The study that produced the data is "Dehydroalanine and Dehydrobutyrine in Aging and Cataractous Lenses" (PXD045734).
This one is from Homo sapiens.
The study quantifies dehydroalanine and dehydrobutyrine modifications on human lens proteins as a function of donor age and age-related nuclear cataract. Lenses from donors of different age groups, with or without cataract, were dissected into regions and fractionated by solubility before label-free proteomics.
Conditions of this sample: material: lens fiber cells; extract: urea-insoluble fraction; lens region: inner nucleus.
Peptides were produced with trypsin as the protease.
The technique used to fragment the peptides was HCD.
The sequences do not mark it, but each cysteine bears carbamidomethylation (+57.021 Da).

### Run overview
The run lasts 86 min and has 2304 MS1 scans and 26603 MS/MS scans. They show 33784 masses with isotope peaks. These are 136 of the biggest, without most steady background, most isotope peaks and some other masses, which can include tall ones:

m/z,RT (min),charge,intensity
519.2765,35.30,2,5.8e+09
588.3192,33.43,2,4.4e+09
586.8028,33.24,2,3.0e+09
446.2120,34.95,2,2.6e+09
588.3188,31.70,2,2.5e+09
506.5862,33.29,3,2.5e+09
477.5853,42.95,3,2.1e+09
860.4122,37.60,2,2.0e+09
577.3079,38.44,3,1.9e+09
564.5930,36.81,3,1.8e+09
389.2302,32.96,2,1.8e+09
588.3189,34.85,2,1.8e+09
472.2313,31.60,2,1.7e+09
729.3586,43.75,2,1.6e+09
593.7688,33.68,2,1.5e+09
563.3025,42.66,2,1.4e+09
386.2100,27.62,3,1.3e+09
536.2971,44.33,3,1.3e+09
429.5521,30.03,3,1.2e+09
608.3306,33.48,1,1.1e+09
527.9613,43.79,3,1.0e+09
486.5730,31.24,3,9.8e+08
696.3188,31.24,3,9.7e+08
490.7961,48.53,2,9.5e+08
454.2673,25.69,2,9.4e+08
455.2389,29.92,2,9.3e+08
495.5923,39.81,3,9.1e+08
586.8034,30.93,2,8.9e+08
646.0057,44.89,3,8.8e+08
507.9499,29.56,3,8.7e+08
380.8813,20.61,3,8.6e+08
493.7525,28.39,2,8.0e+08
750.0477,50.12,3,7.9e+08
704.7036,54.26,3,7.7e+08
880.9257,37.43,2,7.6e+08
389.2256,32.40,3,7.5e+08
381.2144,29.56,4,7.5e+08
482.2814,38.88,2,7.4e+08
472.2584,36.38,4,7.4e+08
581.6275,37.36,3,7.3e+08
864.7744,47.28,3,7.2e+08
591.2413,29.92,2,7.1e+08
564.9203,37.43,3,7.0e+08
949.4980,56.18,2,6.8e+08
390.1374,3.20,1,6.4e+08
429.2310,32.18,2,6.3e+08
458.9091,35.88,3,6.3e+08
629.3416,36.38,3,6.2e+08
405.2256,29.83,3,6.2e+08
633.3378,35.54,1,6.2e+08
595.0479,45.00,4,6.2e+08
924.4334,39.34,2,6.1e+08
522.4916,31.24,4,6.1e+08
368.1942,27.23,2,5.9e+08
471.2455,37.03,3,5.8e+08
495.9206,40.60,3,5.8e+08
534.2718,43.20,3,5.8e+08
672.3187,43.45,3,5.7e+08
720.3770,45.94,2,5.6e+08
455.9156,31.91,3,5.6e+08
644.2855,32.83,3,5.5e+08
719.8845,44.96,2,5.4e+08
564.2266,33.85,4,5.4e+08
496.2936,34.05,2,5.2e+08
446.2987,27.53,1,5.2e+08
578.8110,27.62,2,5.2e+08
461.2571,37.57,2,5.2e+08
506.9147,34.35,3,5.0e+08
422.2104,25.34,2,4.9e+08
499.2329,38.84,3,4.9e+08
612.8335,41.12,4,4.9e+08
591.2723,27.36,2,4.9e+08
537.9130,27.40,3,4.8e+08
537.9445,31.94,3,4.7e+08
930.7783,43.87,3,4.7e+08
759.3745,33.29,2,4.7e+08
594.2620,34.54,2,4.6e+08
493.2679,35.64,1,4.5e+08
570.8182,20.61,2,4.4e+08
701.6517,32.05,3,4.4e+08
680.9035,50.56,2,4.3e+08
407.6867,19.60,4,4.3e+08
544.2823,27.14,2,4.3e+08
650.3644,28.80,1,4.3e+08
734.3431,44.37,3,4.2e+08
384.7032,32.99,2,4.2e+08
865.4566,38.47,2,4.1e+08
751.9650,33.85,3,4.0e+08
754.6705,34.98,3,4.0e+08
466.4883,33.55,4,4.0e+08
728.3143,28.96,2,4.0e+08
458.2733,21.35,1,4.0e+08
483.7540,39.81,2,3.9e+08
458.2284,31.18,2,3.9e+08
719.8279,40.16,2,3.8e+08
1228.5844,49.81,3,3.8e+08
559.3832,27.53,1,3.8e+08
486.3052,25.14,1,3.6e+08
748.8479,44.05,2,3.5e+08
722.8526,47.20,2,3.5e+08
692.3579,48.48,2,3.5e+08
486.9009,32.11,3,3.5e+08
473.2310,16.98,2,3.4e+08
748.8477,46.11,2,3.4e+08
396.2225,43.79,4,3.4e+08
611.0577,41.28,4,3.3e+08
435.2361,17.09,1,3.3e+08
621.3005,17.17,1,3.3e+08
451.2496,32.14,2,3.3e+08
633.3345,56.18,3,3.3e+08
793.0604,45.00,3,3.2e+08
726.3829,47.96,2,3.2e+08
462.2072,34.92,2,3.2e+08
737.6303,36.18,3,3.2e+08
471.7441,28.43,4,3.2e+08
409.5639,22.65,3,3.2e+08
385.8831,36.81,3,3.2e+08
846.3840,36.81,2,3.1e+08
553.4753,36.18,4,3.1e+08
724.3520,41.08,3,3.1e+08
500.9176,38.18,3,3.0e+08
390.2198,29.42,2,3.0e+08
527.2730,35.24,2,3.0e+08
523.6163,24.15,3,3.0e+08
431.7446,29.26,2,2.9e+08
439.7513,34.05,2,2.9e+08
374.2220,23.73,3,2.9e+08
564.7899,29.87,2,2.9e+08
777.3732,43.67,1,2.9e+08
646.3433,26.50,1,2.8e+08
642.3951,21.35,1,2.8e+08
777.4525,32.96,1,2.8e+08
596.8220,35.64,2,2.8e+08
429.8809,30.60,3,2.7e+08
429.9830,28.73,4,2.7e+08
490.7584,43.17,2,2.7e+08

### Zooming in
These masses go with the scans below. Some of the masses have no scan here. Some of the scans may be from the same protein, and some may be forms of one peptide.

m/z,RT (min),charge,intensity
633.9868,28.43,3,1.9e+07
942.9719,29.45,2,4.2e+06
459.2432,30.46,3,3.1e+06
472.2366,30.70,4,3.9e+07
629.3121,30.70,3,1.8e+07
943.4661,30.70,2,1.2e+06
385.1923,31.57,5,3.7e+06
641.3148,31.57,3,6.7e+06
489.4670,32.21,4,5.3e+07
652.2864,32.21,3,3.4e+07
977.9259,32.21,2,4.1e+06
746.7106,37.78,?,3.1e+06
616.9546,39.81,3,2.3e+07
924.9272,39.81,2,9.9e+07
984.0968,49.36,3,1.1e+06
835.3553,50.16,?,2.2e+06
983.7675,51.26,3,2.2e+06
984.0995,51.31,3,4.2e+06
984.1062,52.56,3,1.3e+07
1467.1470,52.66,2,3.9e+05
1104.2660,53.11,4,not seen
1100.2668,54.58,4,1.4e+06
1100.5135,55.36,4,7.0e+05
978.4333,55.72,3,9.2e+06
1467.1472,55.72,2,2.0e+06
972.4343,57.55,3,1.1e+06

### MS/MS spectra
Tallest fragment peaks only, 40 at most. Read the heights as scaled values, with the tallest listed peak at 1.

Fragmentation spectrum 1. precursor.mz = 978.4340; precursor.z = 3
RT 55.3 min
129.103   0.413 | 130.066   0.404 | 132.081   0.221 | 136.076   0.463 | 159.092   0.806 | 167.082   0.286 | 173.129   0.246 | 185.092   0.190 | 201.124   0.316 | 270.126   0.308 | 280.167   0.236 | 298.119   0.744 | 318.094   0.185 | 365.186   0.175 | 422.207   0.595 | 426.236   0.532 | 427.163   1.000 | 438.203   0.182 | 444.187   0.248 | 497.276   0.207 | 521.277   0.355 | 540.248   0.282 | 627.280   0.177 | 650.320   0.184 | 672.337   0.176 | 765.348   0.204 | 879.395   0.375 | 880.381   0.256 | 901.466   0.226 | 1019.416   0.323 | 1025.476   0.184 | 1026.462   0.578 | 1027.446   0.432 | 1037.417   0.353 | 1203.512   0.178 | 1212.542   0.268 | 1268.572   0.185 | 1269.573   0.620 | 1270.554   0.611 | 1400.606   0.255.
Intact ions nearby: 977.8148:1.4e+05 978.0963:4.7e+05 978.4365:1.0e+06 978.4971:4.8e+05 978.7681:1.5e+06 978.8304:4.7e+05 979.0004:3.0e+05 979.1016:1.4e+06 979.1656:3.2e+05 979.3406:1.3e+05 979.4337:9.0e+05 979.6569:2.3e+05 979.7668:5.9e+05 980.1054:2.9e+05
Rank 1: QWEISDDYPSLQAMGWFNN[Deamidated]EVGSMK 0.95
Protein: Beta-crystallin A3 (CRYBA1, P05813)
Peaks accounted for: 427.163 -> b3-NH3+ | 159.092 -> imm. W | 298.119 -> b2-NH3+ | 1269.573 -> y11+ | 422.207 -> y4+ | 1026.462 -> y9+ | 426.236 -> internal-PSLQ | 136.076 -> imm. Y | 129.103 -> y1-H2O+ | 879.395 -> y8+ | 521.277 -> y5+ | 1037.417 -> b8+ | 1019.416 -> b8-H2O+ | 201.124 -> internal-IS | 167.082 -> internal-PS-H2O | 540.248 -> b4-NH3+ | 1212.542 -> y10+ | 1400.606 -> y12+ | 444.187 -> b3+ | 173.129 -> internal-IS-CO | 497.276 -> internal-PSLQA | 765.348 -> y7+ | 185.092 -> internal-PS | 318.094 -> internal-SDD | 650.320 -> y6+ | 1203.512 -> b10-H2O+ | 627.280 -> b5-NH3+ | 365.186 -> y3+

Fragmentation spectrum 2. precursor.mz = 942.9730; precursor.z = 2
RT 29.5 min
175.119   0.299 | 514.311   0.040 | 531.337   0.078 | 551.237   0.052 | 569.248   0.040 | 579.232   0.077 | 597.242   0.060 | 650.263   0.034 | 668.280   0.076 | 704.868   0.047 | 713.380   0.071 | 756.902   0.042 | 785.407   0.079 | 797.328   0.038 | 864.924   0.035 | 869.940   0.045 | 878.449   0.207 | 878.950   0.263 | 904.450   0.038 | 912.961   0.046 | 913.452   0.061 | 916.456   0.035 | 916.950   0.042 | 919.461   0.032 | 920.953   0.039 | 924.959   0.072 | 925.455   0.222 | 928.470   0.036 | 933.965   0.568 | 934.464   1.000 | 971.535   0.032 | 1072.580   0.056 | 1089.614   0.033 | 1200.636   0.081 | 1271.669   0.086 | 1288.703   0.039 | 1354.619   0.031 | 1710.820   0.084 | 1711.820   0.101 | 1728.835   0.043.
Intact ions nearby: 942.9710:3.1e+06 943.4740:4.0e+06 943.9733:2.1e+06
Rank 1: EWGSHAQTSQIQ[Deamidated]SIRR 0.65; else EWGSHAQTSQ[Deamidated]IQSIRR 0.30
Protein: Beta-crystallin A3 (CRYBA1, P05813)
Peaks accounted for (best match): 934.464 -> p-NH3++ | 933.965 -> p-H2O++ | 175.119 -> y1+ | 878.950 -> y15++ M+1 | 878.449 -> y15++ | 1711.820 -> b15+ M+1 | 1271.669 -> y11-NH3+ | 1710.820 -> b15+ | 1200.636 -> y10-NH3+ | 785.407 -> y14++ | 531.337 -> y4+ | 579.232 -> b5-H2O+ | 668.280 -> b6+ | 713.380 -> y12++ | 597.242 -> b5+ | 1072.580 -> y9-NH3+ | 704.868 -> y12-NH3++ | 869.940 -> y15-NH3++ | 756.902 -> y13++ | 514.311 -> y4-NH3+ | 569.248 -> a5+ | 1288.703 -> y11+ | 650.263 -> b6-H2O+ | 1089.614 -> y9+ | 971.535 -> y8-NH3+ | 1354.619 -> b12+

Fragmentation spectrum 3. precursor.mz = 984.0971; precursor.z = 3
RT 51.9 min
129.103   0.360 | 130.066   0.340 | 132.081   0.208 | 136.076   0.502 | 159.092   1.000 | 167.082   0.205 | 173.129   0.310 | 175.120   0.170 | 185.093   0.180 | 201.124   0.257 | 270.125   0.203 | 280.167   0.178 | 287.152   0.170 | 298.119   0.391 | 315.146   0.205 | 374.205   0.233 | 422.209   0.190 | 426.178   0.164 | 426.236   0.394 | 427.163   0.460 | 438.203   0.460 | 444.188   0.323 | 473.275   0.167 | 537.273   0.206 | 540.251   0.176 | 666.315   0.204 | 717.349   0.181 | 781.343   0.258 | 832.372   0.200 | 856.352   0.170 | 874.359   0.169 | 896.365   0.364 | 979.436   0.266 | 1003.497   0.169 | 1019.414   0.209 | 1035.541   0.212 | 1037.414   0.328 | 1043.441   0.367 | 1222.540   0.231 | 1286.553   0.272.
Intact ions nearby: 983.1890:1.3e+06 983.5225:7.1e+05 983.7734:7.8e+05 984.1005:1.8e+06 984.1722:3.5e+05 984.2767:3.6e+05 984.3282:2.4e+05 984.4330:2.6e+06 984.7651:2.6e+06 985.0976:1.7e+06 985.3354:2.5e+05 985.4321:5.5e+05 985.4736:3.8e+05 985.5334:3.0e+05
Relative to scan 1, this peptide measures about 16.99 Da heavier. Recurring here: scan 1's b3+ and b8+. Shifted by that mass: scan 1's y8+ to 896.365, y9+ to 1043.441, y11+ to 1286.553.
Rank 1: QWEISDDYPSLQAMGWFN[Deamidated]N[Deamidated]EVGSM[Oxidation]K 0.90
Protein: Beta-crystallin A3 (CRYBA1, P05813)
Peaks accounted for: 159.092 -> imm. W | 136.076 -> imm. Y | 427.163 -> b3-NH3+ | 438.203 -> y4+ | 426.236 -> internal-PSLQ | 298.119 -> b2-NH3+ | 1043.441 -> y9+ | 896.365 -> y8+ | 129.103 -> y1-H2O+ | 1037.414 -> b8+ | 444.188 -> b3+ | 173.129 -> internal-IS-CO | 1286.553 -> y11+ | 979.436 -> y9-CH4SO+ | 781.343 -> y7+ | 201.124 -> internal-IS | 374.205 -> y4-CH4SO+ | 1222.540 -> y11-CH4SO+ | 1019.414 -> b8-H2O+ | 537.273 -> y5+ | 167.082 -> internal-PS-H2O | 315.146 -> b2+ | 666.315 -> y6+ | 832.372 -> y8-CH4SO+ | 185.093 -> internal-PS | 540.251 -> b4-NH3+ | 856.352 -> b7-H2O+ | 287.152 -> a2+ | 874.359 -> b7+ | 473.275 -> y5-CH4SO+ | 426.178 -> b3-H2O+

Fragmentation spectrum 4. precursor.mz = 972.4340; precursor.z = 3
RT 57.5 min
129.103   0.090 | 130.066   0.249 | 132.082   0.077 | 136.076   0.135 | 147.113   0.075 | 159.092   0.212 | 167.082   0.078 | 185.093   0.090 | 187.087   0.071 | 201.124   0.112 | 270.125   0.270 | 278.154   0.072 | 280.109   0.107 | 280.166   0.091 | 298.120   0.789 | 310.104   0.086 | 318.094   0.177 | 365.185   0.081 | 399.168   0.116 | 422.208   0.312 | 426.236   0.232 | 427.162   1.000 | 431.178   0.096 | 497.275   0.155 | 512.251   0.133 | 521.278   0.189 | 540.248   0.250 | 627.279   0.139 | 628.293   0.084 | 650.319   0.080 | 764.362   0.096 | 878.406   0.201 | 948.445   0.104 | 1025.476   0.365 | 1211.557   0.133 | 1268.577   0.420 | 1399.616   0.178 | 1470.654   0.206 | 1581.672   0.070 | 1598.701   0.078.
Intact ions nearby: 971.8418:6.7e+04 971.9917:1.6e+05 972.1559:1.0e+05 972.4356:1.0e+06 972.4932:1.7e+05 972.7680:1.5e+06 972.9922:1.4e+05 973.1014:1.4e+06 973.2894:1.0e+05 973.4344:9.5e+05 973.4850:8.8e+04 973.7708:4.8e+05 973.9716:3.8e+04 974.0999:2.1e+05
Against scan 1, the neutral mass is about 18.00 Da lighter. Recurring here: that scan's y3+, y4+, y5+ and y6+.
Rank 1: [Gln->pyro-Glu]-QWEISDDYPSLQAMGWFNNEVGSMK 0.99
Protein: Beta-crystallin A3 (CRYBA1, P05813)
Peaks accounted for: 427.162 -> b3+ | 298.120 -> b2+ | 1268.577 -> y11+ | 1025.476 -> y9+ | 422.208 -> y4+ | 270.125 -> a2+ | 540.248 -> b4+ | 426.236 -> internal-PSLQ | 159.092 -> imm. W | 1470.654 -> y13+ | 878.406 -> y8+ | 521.278 -> y5+ | 1399.616 -> y12+ | 318.094 -> internal-SDD | 497.275 -> internal-PSLQA | 627.279 -> b5+ | 136.076 -> imm. Y | 1211.557 -> y10+ | 512.251 -> a4+ | 399.168 -> a3+ | 201.124 -> internal-IS | 280.109 -> b2-H2O+ | 948.445 -> y17++ | 764.362 -> y7+ | 431.178 -> internal-ISDD | 129.103 -> y1-H2O+ | 185.093 -> internal-PS | 365.185 -> y3+ | 650.319 -> y6+ | 167.082 -> internal-PS-H2O | 1598.701 -> y14+ | 147.113 -> y1+ | 278.154 -> y2+

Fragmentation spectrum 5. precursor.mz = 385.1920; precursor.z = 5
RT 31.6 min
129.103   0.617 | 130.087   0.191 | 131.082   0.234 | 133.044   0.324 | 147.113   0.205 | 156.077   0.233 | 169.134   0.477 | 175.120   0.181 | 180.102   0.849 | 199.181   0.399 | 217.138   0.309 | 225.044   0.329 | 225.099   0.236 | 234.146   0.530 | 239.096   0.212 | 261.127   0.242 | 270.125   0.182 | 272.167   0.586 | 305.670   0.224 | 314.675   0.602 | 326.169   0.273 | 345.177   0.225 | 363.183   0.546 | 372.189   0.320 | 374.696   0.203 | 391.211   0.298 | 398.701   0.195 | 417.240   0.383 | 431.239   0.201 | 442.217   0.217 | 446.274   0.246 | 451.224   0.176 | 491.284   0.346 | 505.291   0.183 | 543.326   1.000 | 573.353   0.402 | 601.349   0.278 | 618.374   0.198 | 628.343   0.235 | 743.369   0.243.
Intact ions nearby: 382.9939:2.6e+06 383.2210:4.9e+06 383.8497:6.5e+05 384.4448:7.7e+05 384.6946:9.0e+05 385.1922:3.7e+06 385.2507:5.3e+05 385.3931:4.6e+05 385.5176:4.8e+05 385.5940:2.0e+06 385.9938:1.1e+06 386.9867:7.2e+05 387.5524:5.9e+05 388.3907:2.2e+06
Rank 1: LM[Oxidation]SFRPICSAN[Deamidated]HKESK 0.98
Protein: Beta-crystallin A3 (CRYBA1, P05813)
Peaks accounted for: 129.103 -> y1-H2O+ | 314.675 -> y5++ | 234.146 -> y2+ | 491.284 -> y4+ | 133.044 -> imm. C(cam) | 372.189 -> y6++ | 391.211 -> internal-SFR | 326.169 -> b5++ | 743.369 -> y6+ | 261.127 -> b2+ | 628.343 -> y5+ | 345.177 -> y3-H2O+ | 305.670 -> y5-H2O++ | 442.217 -> y8-H2O++ | 147.113 -> y1+ | 374.696 -> b6++ | 431.239 -> b7++ | 398.701 -> y7-H2O++ | 130.087 -> y1-NH3+ | 451.224 -> y8++

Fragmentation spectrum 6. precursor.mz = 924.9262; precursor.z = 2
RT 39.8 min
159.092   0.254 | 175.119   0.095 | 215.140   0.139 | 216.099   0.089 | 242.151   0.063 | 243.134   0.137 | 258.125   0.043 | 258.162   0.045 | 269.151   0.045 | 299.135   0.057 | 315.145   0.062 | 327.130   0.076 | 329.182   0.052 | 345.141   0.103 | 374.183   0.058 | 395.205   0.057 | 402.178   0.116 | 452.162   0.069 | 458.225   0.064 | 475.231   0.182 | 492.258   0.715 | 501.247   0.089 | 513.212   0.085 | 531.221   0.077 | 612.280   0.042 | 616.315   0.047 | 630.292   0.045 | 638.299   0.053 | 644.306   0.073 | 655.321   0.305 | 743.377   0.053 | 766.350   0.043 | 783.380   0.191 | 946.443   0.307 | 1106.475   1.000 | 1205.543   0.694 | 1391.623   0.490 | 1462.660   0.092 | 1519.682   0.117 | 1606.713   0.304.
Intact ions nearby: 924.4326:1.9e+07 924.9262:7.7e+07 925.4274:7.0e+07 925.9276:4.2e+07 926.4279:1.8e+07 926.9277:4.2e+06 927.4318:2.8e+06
Rank 1: IQ[Deamidated]SGAWVCYQYPGYR 0.98
Protein: Beta-crystallin A3 (CRYBA1, P05813)
Peaks accounted for: 1106.475 -> y8+ | 492.258 -> y4+ | 1205.543 -> y9+ | 1391.623 -> y10+ | 946.443 -> y7+ | 655.321 -> y5+ | 1606.713 -> y13+ | 159.092 -> imm. W | 783.380 -> y6+ | 475.231 -> y4-NH3+ | 215.140 -> a2+ | 243.134 -> b2+ | 1519.682 -> y12+ | 402.178 -> internal-SGAW | 345.141 -> internal-Q[Deamidated]SGA | 175.119 -> y1+ | 1462.660 -> y11+ | 216.099 -> internal-SGA | 644.306 -> b6+ | 452.162 -> internal-CYQ | 458.225 -> b5+ | 315.145 -> internal-GAW | 395.205 -> y3+ | 638.299 -> y5-NH3+ | 743.377 -> b7+ | 616.315 -> a6+ | 258.125 -> internal-AW | 766.350 -> y6-NH3+

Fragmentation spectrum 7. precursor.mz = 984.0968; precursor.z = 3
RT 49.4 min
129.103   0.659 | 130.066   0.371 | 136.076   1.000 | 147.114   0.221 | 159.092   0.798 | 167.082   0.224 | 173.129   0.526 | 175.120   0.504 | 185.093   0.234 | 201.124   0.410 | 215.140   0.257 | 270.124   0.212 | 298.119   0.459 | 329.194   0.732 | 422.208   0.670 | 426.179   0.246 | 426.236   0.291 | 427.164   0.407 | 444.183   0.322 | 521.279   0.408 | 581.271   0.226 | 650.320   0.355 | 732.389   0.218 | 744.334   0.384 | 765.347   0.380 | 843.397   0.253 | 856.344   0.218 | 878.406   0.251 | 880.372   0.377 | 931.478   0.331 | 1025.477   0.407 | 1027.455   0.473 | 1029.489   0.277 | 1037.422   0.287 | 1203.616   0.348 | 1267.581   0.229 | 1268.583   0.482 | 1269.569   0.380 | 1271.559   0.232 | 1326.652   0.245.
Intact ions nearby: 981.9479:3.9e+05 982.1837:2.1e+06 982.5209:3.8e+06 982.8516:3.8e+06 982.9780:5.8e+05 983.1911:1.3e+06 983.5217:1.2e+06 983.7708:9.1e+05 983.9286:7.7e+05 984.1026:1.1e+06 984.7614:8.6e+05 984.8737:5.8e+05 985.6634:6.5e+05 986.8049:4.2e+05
Against scan 1, this peptide measures about 16.99 Da heavier. Shared peaks include scan 1's b3+, b8+, y4+, y5+, y6+ and y7+.
Rank 1: QWEISDDYPSLQAM[Oxidation]GWFN[Deamidated]N[Deamidated]EVGSMK 0.75; else other 0.25
Protein: Beta-crystallin A3 (CRYBA1, P05813), if the peptide is right
Peaks accounted for: 136.076 -> imm. Y | 159.092 -> imm. W | 422.208 -> y4+ | 129.103 -> y1-H2O+ | 173.129 -> internal-IS-CO | 1027.455 -> y9+ | 298.119 -> b2-NH3+ | 201.124 -> internal-IS | 521.279 -> y5+ | 427.164 -> b3-NH3+ | 765.347 -> y7+ | 880.372 -> y8+ | 650.320 -> y6+ | 444.183 -> b3+ | 426.236 -> internal-PSLQ | 1037.422 -> b8+ | 426.179 -> b3-H2O+ | 185.093 -> internal-PS | 167.082 -> internal-PS-H2O | 147.114 -> y1+ | 856.344 -> b7-H2O+

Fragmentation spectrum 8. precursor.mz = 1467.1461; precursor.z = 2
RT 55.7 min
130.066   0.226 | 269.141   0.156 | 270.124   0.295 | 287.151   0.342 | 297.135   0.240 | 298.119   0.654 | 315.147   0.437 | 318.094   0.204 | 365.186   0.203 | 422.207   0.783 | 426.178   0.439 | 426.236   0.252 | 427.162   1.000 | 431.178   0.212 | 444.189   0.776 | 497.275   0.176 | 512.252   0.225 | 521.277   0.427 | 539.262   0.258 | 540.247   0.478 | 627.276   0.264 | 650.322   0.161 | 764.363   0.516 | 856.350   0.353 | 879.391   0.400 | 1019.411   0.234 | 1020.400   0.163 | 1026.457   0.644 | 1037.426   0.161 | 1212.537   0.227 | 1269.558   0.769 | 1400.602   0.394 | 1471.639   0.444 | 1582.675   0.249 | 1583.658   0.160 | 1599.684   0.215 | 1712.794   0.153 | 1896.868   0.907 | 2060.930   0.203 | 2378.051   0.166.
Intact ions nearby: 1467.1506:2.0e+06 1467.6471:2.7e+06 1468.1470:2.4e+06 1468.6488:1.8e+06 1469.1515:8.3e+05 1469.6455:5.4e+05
The same neutral mass as scan 1, in a different charge state and at about the same time. A modification may sit on another residue here, which would move the fragments between the two sites. The peaks in common include that scan's y4+, y5+, y6+, y8+, y9+, y10+, y11+ and y12+.
Rank 1: QWEISDDYPSLQAMGWFN[Deamidated]NEVGSMK 0.98
Protein: Beta-crystallin A3 (CRYBA1, P05813)
Peaks accounted for: 427.162 -> b3-NH3+ | 1896.868 -> y17+ | 422.207 -> y4+ | 444.189 -> b3+ | 1269.558 -> y11+ | 298.119 -> b2-NH3+ | 1026.457 -> y9+ | 764.363 -> y7+ | 540.247 -> b4-NH3+ | 1471.639 -> y13+ | 426.178 -> b3-H2O+ | 315.147 -> b2+ | 521.277 -> y5+ | 879.391 -> y8+ | 1400.602 -> y12+ | 856.350 -> b7-H2O+ | 287.151 -> a2+ | 627.276 -> b5-NH3+ | 539.262 -> b4-H2O+ | 426.236 -> internal-PSLQ | 1582.675 -> y14-NH3+ | 297.135 -> b2-H2O+ | 1019.411 -> b8-H2O+ | 1212.537 -> y10+ | 431.178 -> internal-ISDD | 318.094 -> internal-SDD | 365.186 -> y3+ | 497.275 -> internal-PSLQA | 1020.400 -> b8-NH3+ | 650.322 -> y6+ | 1037.426 -> b8+ | 1712.794 -> y15+

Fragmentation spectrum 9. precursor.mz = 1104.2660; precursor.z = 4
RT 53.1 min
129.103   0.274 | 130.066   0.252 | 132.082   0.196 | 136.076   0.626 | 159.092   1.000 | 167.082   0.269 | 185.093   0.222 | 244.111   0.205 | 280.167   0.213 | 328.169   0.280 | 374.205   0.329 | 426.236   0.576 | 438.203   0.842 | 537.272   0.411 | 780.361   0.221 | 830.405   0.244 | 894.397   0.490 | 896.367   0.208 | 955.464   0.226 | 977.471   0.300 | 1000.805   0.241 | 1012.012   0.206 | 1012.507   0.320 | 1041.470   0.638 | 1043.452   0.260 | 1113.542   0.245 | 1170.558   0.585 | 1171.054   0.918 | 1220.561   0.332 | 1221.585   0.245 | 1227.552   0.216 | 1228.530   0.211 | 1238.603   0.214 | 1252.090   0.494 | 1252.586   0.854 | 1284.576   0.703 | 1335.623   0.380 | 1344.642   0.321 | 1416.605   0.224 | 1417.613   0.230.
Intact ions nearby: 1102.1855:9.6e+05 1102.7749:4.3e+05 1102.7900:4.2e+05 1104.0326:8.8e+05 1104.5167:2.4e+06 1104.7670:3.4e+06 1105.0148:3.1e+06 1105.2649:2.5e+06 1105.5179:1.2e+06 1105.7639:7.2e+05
Rank 1: MTIFEKENFIGRQWEISDDYPSLQAMGWFNNEVGSM[Oxidation]K 0.90
Protein: Beta-crystallin A3 (CRYBA1, P05813)
Peaks accounted for: 159.092 -> imm. W | 1171.054 -> b19++ M+1 | 1252.586 -> b20++ M+1 | 438.203 -> y4+ | 1284.576 -> y11+ | 1041.470 -> y9+ | 136.076 -> imm. Y | 1170.558 -> b19++ | 426.236 -> internal-PSLQ | 1252.090 -> b20++ | 894.397 -> y8+ | 537.272 -> y5+ | 1335.623 -> b22-NH3++ | 374.205 -> y4-CH4SO+ | 1012.507 -> b16++ M+1 | 977.471 -> y9-CH4SO+ | 328.169 -> b3-H2O+ | 129.103 -> y1-H2O+ | 167.082 -> internal-PS-H2O | 830.405 -> y8-CH4SO+ | 955.464 -> b15++ | 185.093 -> internal-PS | 780.361 -> y7+ | 1227.552 -> y10+ | 1012.012 -> b16++ | 244.111 -> internal-GW

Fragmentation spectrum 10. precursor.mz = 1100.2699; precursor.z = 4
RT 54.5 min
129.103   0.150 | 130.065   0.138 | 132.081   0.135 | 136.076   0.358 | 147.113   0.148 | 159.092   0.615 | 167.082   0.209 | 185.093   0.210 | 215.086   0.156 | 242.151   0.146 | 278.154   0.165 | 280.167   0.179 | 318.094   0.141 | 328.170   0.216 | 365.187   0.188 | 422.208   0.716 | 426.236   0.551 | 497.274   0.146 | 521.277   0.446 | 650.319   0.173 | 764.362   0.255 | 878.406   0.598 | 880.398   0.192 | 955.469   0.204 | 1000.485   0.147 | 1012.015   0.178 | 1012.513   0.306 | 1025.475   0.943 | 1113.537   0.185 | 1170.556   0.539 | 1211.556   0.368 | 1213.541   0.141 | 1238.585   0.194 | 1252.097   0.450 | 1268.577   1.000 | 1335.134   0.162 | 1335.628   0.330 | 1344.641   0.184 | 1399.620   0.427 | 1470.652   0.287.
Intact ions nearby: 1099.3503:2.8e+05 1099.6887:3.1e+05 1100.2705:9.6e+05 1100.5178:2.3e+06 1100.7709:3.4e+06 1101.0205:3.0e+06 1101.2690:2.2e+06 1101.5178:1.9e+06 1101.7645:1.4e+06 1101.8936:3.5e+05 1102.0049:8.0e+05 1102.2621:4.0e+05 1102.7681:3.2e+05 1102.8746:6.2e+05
Against scan 9, this peptide measures about 15.98 Da lighter. Recurring here: scan 9's b15++, b16++, b19++ and b20++. Moved by the same mass: that scan's y4+ to 422.208, y5+ to 521.277, y7+ to 764.362, y8+ to 878.406, y9+ to 1025.475.
Rank 1: MTIFEKENFIGRQWEISDDYPSLQAMGWFNNEVGSMK 0.90
Protein: Beta-crystallin A3 (CRYBA1, P05813)
Peaks accounted for: 1268.577 -> y11+ | 1025.475 -> y9+ | 422.208 -> y4+ | 159.092 -> imm. W | 878.406 -> y8+ | 426.236 -> internal-PSLQ | 1170.556 -> b19++ | 1252.097 -> b20++ | 521.277 -> y5+ | 1399.620 -> y12+ | 1211.556 -> y10+ | 136.076 -> imm. Y | 1335.628 -> b22-NH3++ | 1012.513 -> b16++ M+1 | 1470.652 -> y13+ | 764.362 -> y7+ | 328.170 -> b3-H2O+ | 185.093 -> internal-PS | 167.082 -> internal-PS-H2O | 955.469 -> b15++ | 365.187 -> y3+ | 1012.015 -> b16++ | 650.319 -> y6+ | 278.154 -> y2+ | 1335.134 -> b22-H2O++ | 215.086 -> b2-H2O+ | 129.103 -> y1-H2O+ | 147.113 -> y1+ | 1000.485 -> b25+++ | 242.151 -> internal-LQ | 497.274 -> internal-PSLQA | 318.094 -> internal-SDD

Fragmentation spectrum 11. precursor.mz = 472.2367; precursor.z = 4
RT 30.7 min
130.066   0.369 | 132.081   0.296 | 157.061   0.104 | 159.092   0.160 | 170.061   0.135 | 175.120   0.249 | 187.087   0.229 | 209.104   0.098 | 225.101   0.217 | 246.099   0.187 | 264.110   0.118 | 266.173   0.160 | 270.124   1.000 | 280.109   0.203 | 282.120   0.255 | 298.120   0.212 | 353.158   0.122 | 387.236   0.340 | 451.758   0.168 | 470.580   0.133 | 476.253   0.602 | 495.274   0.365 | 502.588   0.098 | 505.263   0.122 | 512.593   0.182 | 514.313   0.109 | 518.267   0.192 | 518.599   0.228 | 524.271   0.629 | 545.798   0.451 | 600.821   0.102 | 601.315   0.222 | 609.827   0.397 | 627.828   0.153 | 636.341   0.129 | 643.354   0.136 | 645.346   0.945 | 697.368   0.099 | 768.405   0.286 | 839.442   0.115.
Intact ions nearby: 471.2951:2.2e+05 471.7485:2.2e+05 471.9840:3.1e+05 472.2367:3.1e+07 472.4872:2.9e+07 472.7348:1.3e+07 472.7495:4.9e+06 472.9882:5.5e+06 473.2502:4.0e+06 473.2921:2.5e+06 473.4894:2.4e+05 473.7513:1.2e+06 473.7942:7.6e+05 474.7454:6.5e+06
Rank 1: EWGSHAQTSQ[Deamidated]IQ[Deamidated]SIRR 0.99
Protein: Beta-crystallin A3 (CRYBA1, P05813)
Peaks accounted for: 645.346 -> y11++ | 524.271 -> y14+++ | 476.253 -> y12+++ | 545.798 -> y9++ | 609.827 -> y10++ | 495.274 -> y8++ | 387.236 -> y6++ | 282.120 -> internal-GSH | 175.120 -> y1+ | 601.315 -> y10-NH3++ | 225.101 -> internal-SH | 298.120 -> b2-H2O+ | 451.758 -> y7++ | 159.092 -> imm. W | 266.173 -> y4++ | 643.354 -> y5-NH3+ | 636.341 -> y11-H2O++ | 505.263 -> y13+++ | 353.158 -> internal-GSHA | 264.110 -> internal-GSH-H2O | 514.313 -> y4-NH3+ | 600.821 -> y10-H2O++ | 209.104 -> internal-HA

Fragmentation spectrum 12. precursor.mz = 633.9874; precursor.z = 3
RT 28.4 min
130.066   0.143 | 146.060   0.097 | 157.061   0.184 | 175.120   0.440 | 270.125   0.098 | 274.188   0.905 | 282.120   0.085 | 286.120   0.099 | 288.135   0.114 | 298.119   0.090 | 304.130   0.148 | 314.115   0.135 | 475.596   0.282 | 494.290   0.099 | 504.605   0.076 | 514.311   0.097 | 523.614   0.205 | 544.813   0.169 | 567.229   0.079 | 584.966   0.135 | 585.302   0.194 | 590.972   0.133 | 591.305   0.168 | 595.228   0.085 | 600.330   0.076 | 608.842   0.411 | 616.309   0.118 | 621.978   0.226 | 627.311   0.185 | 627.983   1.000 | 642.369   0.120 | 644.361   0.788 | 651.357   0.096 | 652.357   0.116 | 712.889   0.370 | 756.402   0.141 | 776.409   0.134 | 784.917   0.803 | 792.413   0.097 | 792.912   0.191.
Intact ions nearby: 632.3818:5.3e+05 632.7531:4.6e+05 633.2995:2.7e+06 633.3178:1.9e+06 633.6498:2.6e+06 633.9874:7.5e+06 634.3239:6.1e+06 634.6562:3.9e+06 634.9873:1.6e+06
Rank 1: EW[Oxidation]GSHAQTSQIQSIRR 0.70; else other 0.30
Protein: Beta-crystallin A3 (CRYBA1, P05813), if the peptide is right
Peaks accounted for: 627.983 -> p-H2O+++ | 784.917 -> y14++ | 644.361 -> y11++ | 175.120 -> y1+ | 608.842 -> y10++ | 712.889 -> y12++ | 523.614 -> y14+++ | 544.813 -> y9++ | 591.305 -> y15+++ M+1 | 304.130 -> a2+ | 756.402 -> y13++ | 314.115 -> b2-H2O+ | 776.409 -> y14-NH3++ | 590.972 -> y15+++ | 642.369 -> y5-NH3+ | 494.290 -> y8++ | 514.311 -> y4-NH3+ | 298.119 -> b5-H2O++ | 282.120 -> internal-GSH | 595.228 -> b5-H2O+ | 600.330 -> y10-NH3++ | 504.605 -> y13+++

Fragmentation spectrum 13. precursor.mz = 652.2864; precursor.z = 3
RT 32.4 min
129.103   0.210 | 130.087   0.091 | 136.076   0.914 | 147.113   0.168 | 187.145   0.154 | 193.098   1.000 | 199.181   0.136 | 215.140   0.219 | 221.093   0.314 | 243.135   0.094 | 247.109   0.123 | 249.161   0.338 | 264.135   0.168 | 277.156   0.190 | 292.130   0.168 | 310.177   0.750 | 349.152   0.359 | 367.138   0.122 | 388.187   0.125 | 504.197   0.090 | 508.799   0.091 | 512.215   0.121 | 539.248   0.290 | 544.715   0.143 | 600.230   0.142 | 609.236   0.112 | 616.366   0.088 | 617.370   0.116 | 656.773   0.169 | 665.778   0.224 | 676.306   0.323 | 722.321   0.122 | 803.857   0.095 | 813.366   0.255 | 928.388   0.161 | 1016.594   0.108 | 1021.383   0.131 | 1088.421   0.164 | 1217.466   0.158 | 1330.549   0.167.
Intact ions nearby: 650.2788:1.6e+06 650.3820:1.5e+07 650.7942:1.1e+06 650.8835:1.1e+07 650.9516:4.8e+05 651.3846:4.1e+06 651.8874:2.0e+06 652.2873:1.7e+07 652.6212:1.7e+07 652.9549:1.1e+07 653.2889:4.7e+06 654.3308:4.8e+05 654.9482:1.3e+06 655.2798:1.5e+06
Rank 1: GYQYILECDHHGGDYK 0.99
Protein: Beta-crystallin A3 (CRYBA1, P05813)
Peaks accounted for: 193.098 -> a2+ | 136.076 -> imm. Y | 310.177 -> y2+ | 349.152 -> b3+ | 249.161 -> internal-YI-CO | 676.306 -> y6+ | 221.093 -> b2+ | 539.248 -> y5+ | 813.366 -> y7+ | 665.778 -> y11++ | 215.140 -> internal-LE-CO | 129.103 -> y1-H2O+ | 277.156 -> internal-YI | 656.773 -> y11-H2O++ | 264.135 -> internal-YQ-CO | 292.130 -> internal-YQ | 147.113 -> y1+ | 1330.549 -> y11+ | 1088.421 -> y9+ | 928.388 -> y8+ | 1217.466 -> y10+ | 544.715 -> y9++ | 600.230 -> y10-H2O++ | 722.321 -> y12++ | 367.138 -> internal-HGGD | 512.215 -> b4+ | 609.236 -> y10++ | 803.857 -> y13++ | 243.135 -> internal-LE | 130.087 -> y1-NH3+

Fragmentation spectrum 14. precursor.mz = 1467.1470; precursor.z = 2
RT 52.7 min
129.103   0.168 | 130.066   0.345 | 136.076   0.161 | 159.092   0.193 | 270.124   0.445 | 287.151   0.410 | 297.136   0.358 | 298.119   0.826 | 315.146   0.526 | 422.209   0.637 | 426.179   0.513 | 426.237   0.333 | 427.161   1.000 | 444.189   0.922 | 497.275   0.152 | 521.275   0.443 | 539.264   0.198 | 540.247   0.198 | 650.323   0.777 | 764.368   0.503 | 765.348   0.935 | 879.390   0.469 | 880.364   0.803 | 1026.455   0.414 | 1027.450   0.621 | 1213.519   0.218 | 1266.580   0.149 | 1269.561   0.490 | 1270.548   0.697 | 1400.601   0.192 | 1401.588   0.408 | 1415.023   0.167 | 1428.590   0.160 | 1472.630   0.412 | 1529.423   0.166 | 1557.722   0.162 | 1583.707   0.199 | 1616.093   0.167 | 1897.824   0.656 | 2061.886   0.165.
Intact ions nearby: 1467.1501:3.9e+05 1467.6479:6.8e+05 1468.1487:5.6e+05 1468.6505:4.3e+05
Same neutral mass as scan 1, at another charge, but 3 min earlier. Recurring here: that scan's y4+, y5+, y6+, y7+, y8+, y9+, y11+ and y12+.
Rank 1: QWEISDDYPSLQAMGWFNN[Deamidated]EVGSMK 0.70; else QWEISDDYPSLQAMGWFN[Deamidated]NEVGSMK 0.20
Protein: Beta-crystallin A3 (CRYBA1, P05813)
Peaks accounted for (best match): 427.161 -> b3-NH3+ | 765.348 -> y7+ | 444.189 -> b3+ | 298.119 -> b2-NH3+ | 650.323 -> y6+ | 422.209 -> y4+ | 315.146 -> b2+ | 426.179 -> b3-H2O+ | 1269.561 -> y11+ | 879.390 -> y8+ | 521.275 -> y5+ | 1026.455 -> y9+ | 287.151 -> a2+ | 297.136 -> b2-H2O+ | 426.237 -> internal-PSLQ | 539.264 -> b4-H2O+ | 540.247 -> b4-NH3+ | 159.092 -> imm. W | 1400.601 -> y12+ | 129.103 -> y1-H2O+ | 136.076 -> imm. Y | 497.275 -> internal-PSLQA

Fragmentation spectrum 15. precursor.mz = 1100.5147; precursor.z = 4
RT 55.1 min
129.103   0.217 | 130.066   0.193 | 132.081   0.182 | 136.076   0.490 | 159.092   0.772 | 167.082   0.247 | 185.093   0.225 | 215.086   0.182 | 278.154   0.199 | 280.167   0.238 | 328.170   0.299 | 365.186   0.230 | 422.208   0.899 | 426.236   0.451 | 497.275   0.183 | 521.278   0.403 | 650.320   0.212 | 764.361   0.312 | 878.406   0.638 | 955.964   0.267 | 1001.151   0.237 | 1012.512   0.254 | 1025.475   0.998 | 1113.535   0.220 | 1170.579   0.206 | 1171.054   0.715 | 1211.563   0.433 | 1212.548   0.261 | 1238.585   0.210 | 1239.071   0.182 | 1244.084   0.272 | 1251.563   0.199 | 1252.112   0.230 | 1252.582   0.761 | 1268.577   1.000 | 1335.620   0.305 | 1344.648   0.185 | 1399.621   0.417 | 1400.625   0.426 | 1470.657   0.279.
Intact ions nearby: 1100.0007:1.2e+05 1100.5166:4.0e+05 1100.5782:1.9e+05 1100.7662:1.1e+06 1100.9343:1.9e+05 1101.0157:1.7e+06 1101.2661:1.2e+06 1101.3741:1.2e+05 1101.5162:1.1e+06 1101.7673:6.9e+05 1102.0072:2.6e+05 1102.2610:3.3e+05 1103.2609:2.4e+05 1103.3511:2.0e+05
Rank 1: MTIFEKEN[Deamidated]FIGRQWEISDDYPSLQAMGWFNNEVGSMK 0.40; else MTIFEKENFIGRQ[Deamidated]WEISDDYPSLQAMGWFNNEVGSMK 0.35; else other 0.25
Protein: Beta-crystallin A3 (CRYBA1, P05813), if the peptide is right
Peaks accounted for (best match): 1268.577 -> y11+ | 1025.475 -> y9+ | 422.208 -> y4+ | 159.092 -> imm. W | 1252.582 -> b20++ | 1171.054 -> b19++ | 878.406 -> y8+ | 136.076 -> imm. Y | 426.236 -> internal-PSLQ | 1211.563 -> y10+ | 1400.625 -> y12+ M+1 | 1399.621 -> y12+ | 521.278 -> y5+ | 764.361 -> y7+ | 1335.620 -> b22-H2O++ | 328.170 -> b3-H2O+ | 1470.657 -> y13+ | 955.964 -> b15++ | 1012.512 -> b16++ | 167.082 -> internal-PS-H2O | 365.186 -> y3+ | 185.093 -> internal-PS | 1113.535 -> b18++ | 129.103 -> y1-H2O+ | 650.320 -> y6+ | 278.154 -> y2+ | 497.275 -> internal-PSLQA | 215.086 -> b2-H2O+

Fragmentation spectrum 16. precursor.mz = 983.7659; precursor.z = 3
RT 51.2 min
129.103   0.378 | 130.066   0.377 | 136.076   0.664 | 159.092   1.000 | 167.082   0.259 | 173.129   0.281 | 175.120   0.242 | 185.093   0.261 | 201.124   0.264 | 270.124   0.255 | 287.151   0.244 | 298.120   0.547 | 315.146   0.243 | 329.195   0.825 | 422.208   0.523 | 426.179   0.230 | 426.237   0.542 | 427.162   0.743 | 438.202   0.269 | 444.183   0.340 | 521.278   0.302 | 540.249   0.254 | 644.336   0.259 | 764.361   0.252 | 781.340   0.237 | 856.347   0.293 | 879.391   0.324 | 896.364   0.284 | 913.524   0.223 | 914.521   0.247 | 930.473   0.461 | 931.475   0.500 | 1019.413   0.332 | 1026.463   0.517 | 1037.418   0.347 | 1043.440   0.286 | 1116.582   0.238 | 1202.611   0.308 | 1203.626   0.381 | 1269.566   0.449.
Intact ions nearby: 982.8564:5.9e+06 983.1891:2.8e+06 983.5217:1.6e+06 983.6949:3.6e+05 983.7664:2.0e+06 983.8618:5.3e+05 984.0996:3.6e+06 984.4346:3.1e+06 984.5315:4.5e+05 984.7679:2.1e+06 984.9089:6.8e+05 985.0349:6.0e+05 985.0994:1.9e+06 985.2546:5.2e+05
Relative to scan 3, the neutral mass is about 0.99 Da lighter. Shared peaks include that scan's b2+, b3+ and b8+.
Rank 1: QWEISDDYPSLQAM[Oxidation]GWFN[Deamidated]NEVGSMK 0.80; else QWEISDDYP[Oxidation]SLQAMGWFN[Deamidated]NEVGSMK 0.05; else other 0.15
Protein: Beta-crystallin A3 (CRYBA1, P05813)
Peaks accounted for (best match): 159.092 -> imm. W | 427.162 -> b3-NH3+ | 136.076 -> imm. Y | 298.120 -> b2-NH3+ | 426.237 -> internal-PSLQ | 422.208 -> y4+ | 1026.463 -> y9+ | 1269.566 -> y11+ | 129.103 -> y1-H2O+ | 1037.418 -> b8+ | 444.183 -> b3+ | 1019.413 -> b8-H2O+ | 879.391 -> y8+ | 521.278 -> y5+ | 856.347 -> b7-H2O+ | 173.129 -> internal-IS-CO | 201.124 -> internal-IS | 185.093 -> internal-PS | 167.082 -> internal-PS-H2O | 540.249 -> b4-NH3+ | 764.361 -> y7+ | 287.151 -> a2+ | 315.146 -> b2+ | 426.179 -> b3-H2O+

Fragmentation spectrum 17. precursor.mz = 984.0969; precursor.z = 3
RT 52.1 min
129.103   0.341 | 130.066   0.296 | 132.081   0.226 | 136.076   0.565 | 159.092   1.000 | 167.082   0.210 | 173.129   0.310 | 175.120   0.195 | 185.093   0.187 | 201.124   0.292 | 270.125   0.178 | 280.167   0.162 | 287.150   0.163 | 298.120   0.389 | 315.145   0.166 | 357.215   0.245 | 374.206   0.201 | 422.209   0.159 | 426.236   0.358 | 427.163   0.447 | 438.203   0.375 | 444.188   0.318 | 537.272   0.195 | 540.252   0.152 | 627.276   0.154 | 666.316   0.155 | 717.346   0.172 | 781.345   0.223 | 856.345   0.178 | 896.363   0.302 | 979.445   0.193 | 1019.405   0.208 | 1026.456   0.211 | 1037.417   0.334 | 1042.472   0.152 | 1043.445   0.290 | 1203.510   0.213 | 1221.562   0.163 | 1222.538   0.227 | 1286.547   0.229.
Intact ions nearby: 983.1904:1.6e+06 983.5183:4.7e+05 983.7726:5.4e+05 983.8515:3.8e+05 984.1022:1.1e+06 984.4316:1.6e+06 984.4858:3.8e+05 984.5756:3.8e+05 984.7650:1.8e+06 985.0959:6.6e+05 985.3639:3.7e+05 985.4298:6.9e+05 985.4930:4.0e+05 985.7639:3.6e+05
Same precursor as scan 3 and at about the same time. The peaks in common include that scan's b8+, y4+, y5+, y6+, y7+, y8+, y9+ and y11+.
Rank 1: QWEISDDYPSLQAMGWFN[Deamidated]N[Deamidated]EVGSM[Oxidation]K 0.90
Protein: Beta-crystallin A3 (CRYBA1, P05813)
Peaks accounted for: 159.092 -> imm. W | 136.076 -> imm. Y | 427.163 -> b3-NH3+ | 298.120 -> b2-NH3+ | 438.203 -> y4+ | 426.236 -> internal-PSLQ | 129.103 -> y1-H2O+ | 1037.417 -> b8+ | 444.188 -> b3+ | 173.129 -> internal-IS-CO | 896.363 -> y8+ | 201.124 -> internal-IS | 1043.445 -> y9+ | 1286.547 -> y11+ | 1222.538 -> y11-CH4SO+ | 781.345 -> y7+ | 1203.510 -> b10-H2O+ | 167.082 -> internal-PS-H2O | 1019.405 -> b8-H2O+ | 374.206 -> y4-CH4SO+ | 537.272 -> y5+ | 979.445 -> y9-CH4SO+ | 185.093 -> internal-PS | 856.345 -> b7-H2O+ | 717.346 -> y7-CH4SO+ | 315.145 -> b2+ | 287.150 -> a2+ | 666.316 -> y6+ | 627.276 -> b5-NH3+ | 540.252 -> b4-NH3+

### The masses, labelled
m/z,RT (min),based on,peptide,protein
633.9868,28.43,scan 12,EW[Oxidation]GSHAQTSQIQSIRR (uncertain),"CRYBA1, if the peptide is right"
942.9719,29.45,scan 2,EWGSHAQTSQIQ[Deamidated]SIRR (site uncertain),CRYBA1
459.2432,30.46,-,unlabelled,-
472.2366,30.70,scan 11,EWGSHAQTSQ[Deamidated]IQ[Deamidated]SIRR,CRYBA1
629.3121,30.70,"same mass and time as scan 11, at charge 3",EWGSHAQTSQ[Deamidated]IQ[Deamidated]SIRR,CRYBA1
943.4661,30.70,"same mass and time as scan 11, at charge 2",EWGSHAQTSQ[Deamidated]IQ[Deamidated]SIRR,CRYBA1
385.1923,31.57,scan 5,LM[Oxidation]SFRPICSAN[Deamidated]HKESK,CRYBA1
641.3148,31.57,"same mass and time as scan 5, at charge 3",LM[Oxidation]SFRPICSAN[Deamidated]HKESK,CRYBA1
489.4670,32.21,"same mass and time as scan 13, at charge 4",GYQYILECDHHGGDYK,CRYBA1
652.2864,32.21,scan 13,GYQYILECDHHGGDYK,CRYBA1
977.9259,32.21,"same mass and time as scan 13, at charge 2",GYQYILECDHHGGDYK,CRYBA1
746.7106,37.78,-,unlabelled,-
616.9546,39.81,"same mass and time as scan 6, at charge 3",IQ[Deamidated]SGAWVCYQYPGYR,CRYBA1
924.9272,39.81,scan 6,IQ[Deamidated]SGAWVCYQYPGYR,CRYBA1
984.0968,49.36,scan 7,QWEISDDYPSLQAM[Oxidation]GWFN[Deamidated]N[Deamidated]EVGSMK (uncertain),"CRYBA1, if the peptide is right"
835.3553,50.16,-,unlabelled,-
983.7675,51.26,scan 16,QWEISDDYPSLQAM[Oxidation]GWFN[Deamidated]NEVGSMK (site uncertain),CRYBA1
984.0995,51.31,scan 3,QWEISDDYPSLQAMGWFN[Deamidated]N[Deamidated]EVGSM[Oxidation]K,CRYBA1
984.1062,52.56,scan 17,QWEISDDYPSLQAMGWFN[Deamidated]N[Deamidated]EVGSM[Oxidation]K,CRYBA1
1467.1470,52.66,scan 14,QWEISDDYPSLQAMGWFNN[Deamidated]EVGSMK (site uncertain),CRYBA1
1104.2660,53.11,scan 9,MTIFEKENFIGRQWEISDDYPSLQAMGWFNNEVGSM[Oxidation]K,CRYBA1
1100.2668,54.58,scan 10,MTIFEKENFIGRQWEISDDYPSLQAMGWFNNEVGSMK,CRYBA1
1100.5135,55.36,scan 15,MTIFEKEN[Deamidated]FIGRQWEISDDYPSLQAMGWFNNEVGSMK (only a guess),"CRYBA1, if the peptide is right"
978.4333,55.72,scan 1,QWEISDDYPSLQAMGWFNN[Deamidated]EVGSMK,CRYBA1
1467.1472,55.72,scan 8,QWEISDDYPSLQAMGWFN[Deamidated]NEVGSMK,CRYBA1
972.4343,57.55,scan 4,[Gln->pyro-Glu]-QWEISDDYPSLQAMGWFNNEVGSMK,CRYBA1

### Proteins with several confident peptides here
- Scans 1, 2, 3, 4, 5, 6, 8, 9, 10, 11, 13, 14, 16 and 17: 6 peptides of Beta-crystallin A3 (CRYBA1, P05813). These scans cover residues 110-193 and 197-212 of its 215 residues. Scans 7, 12 and 15 may belong here too.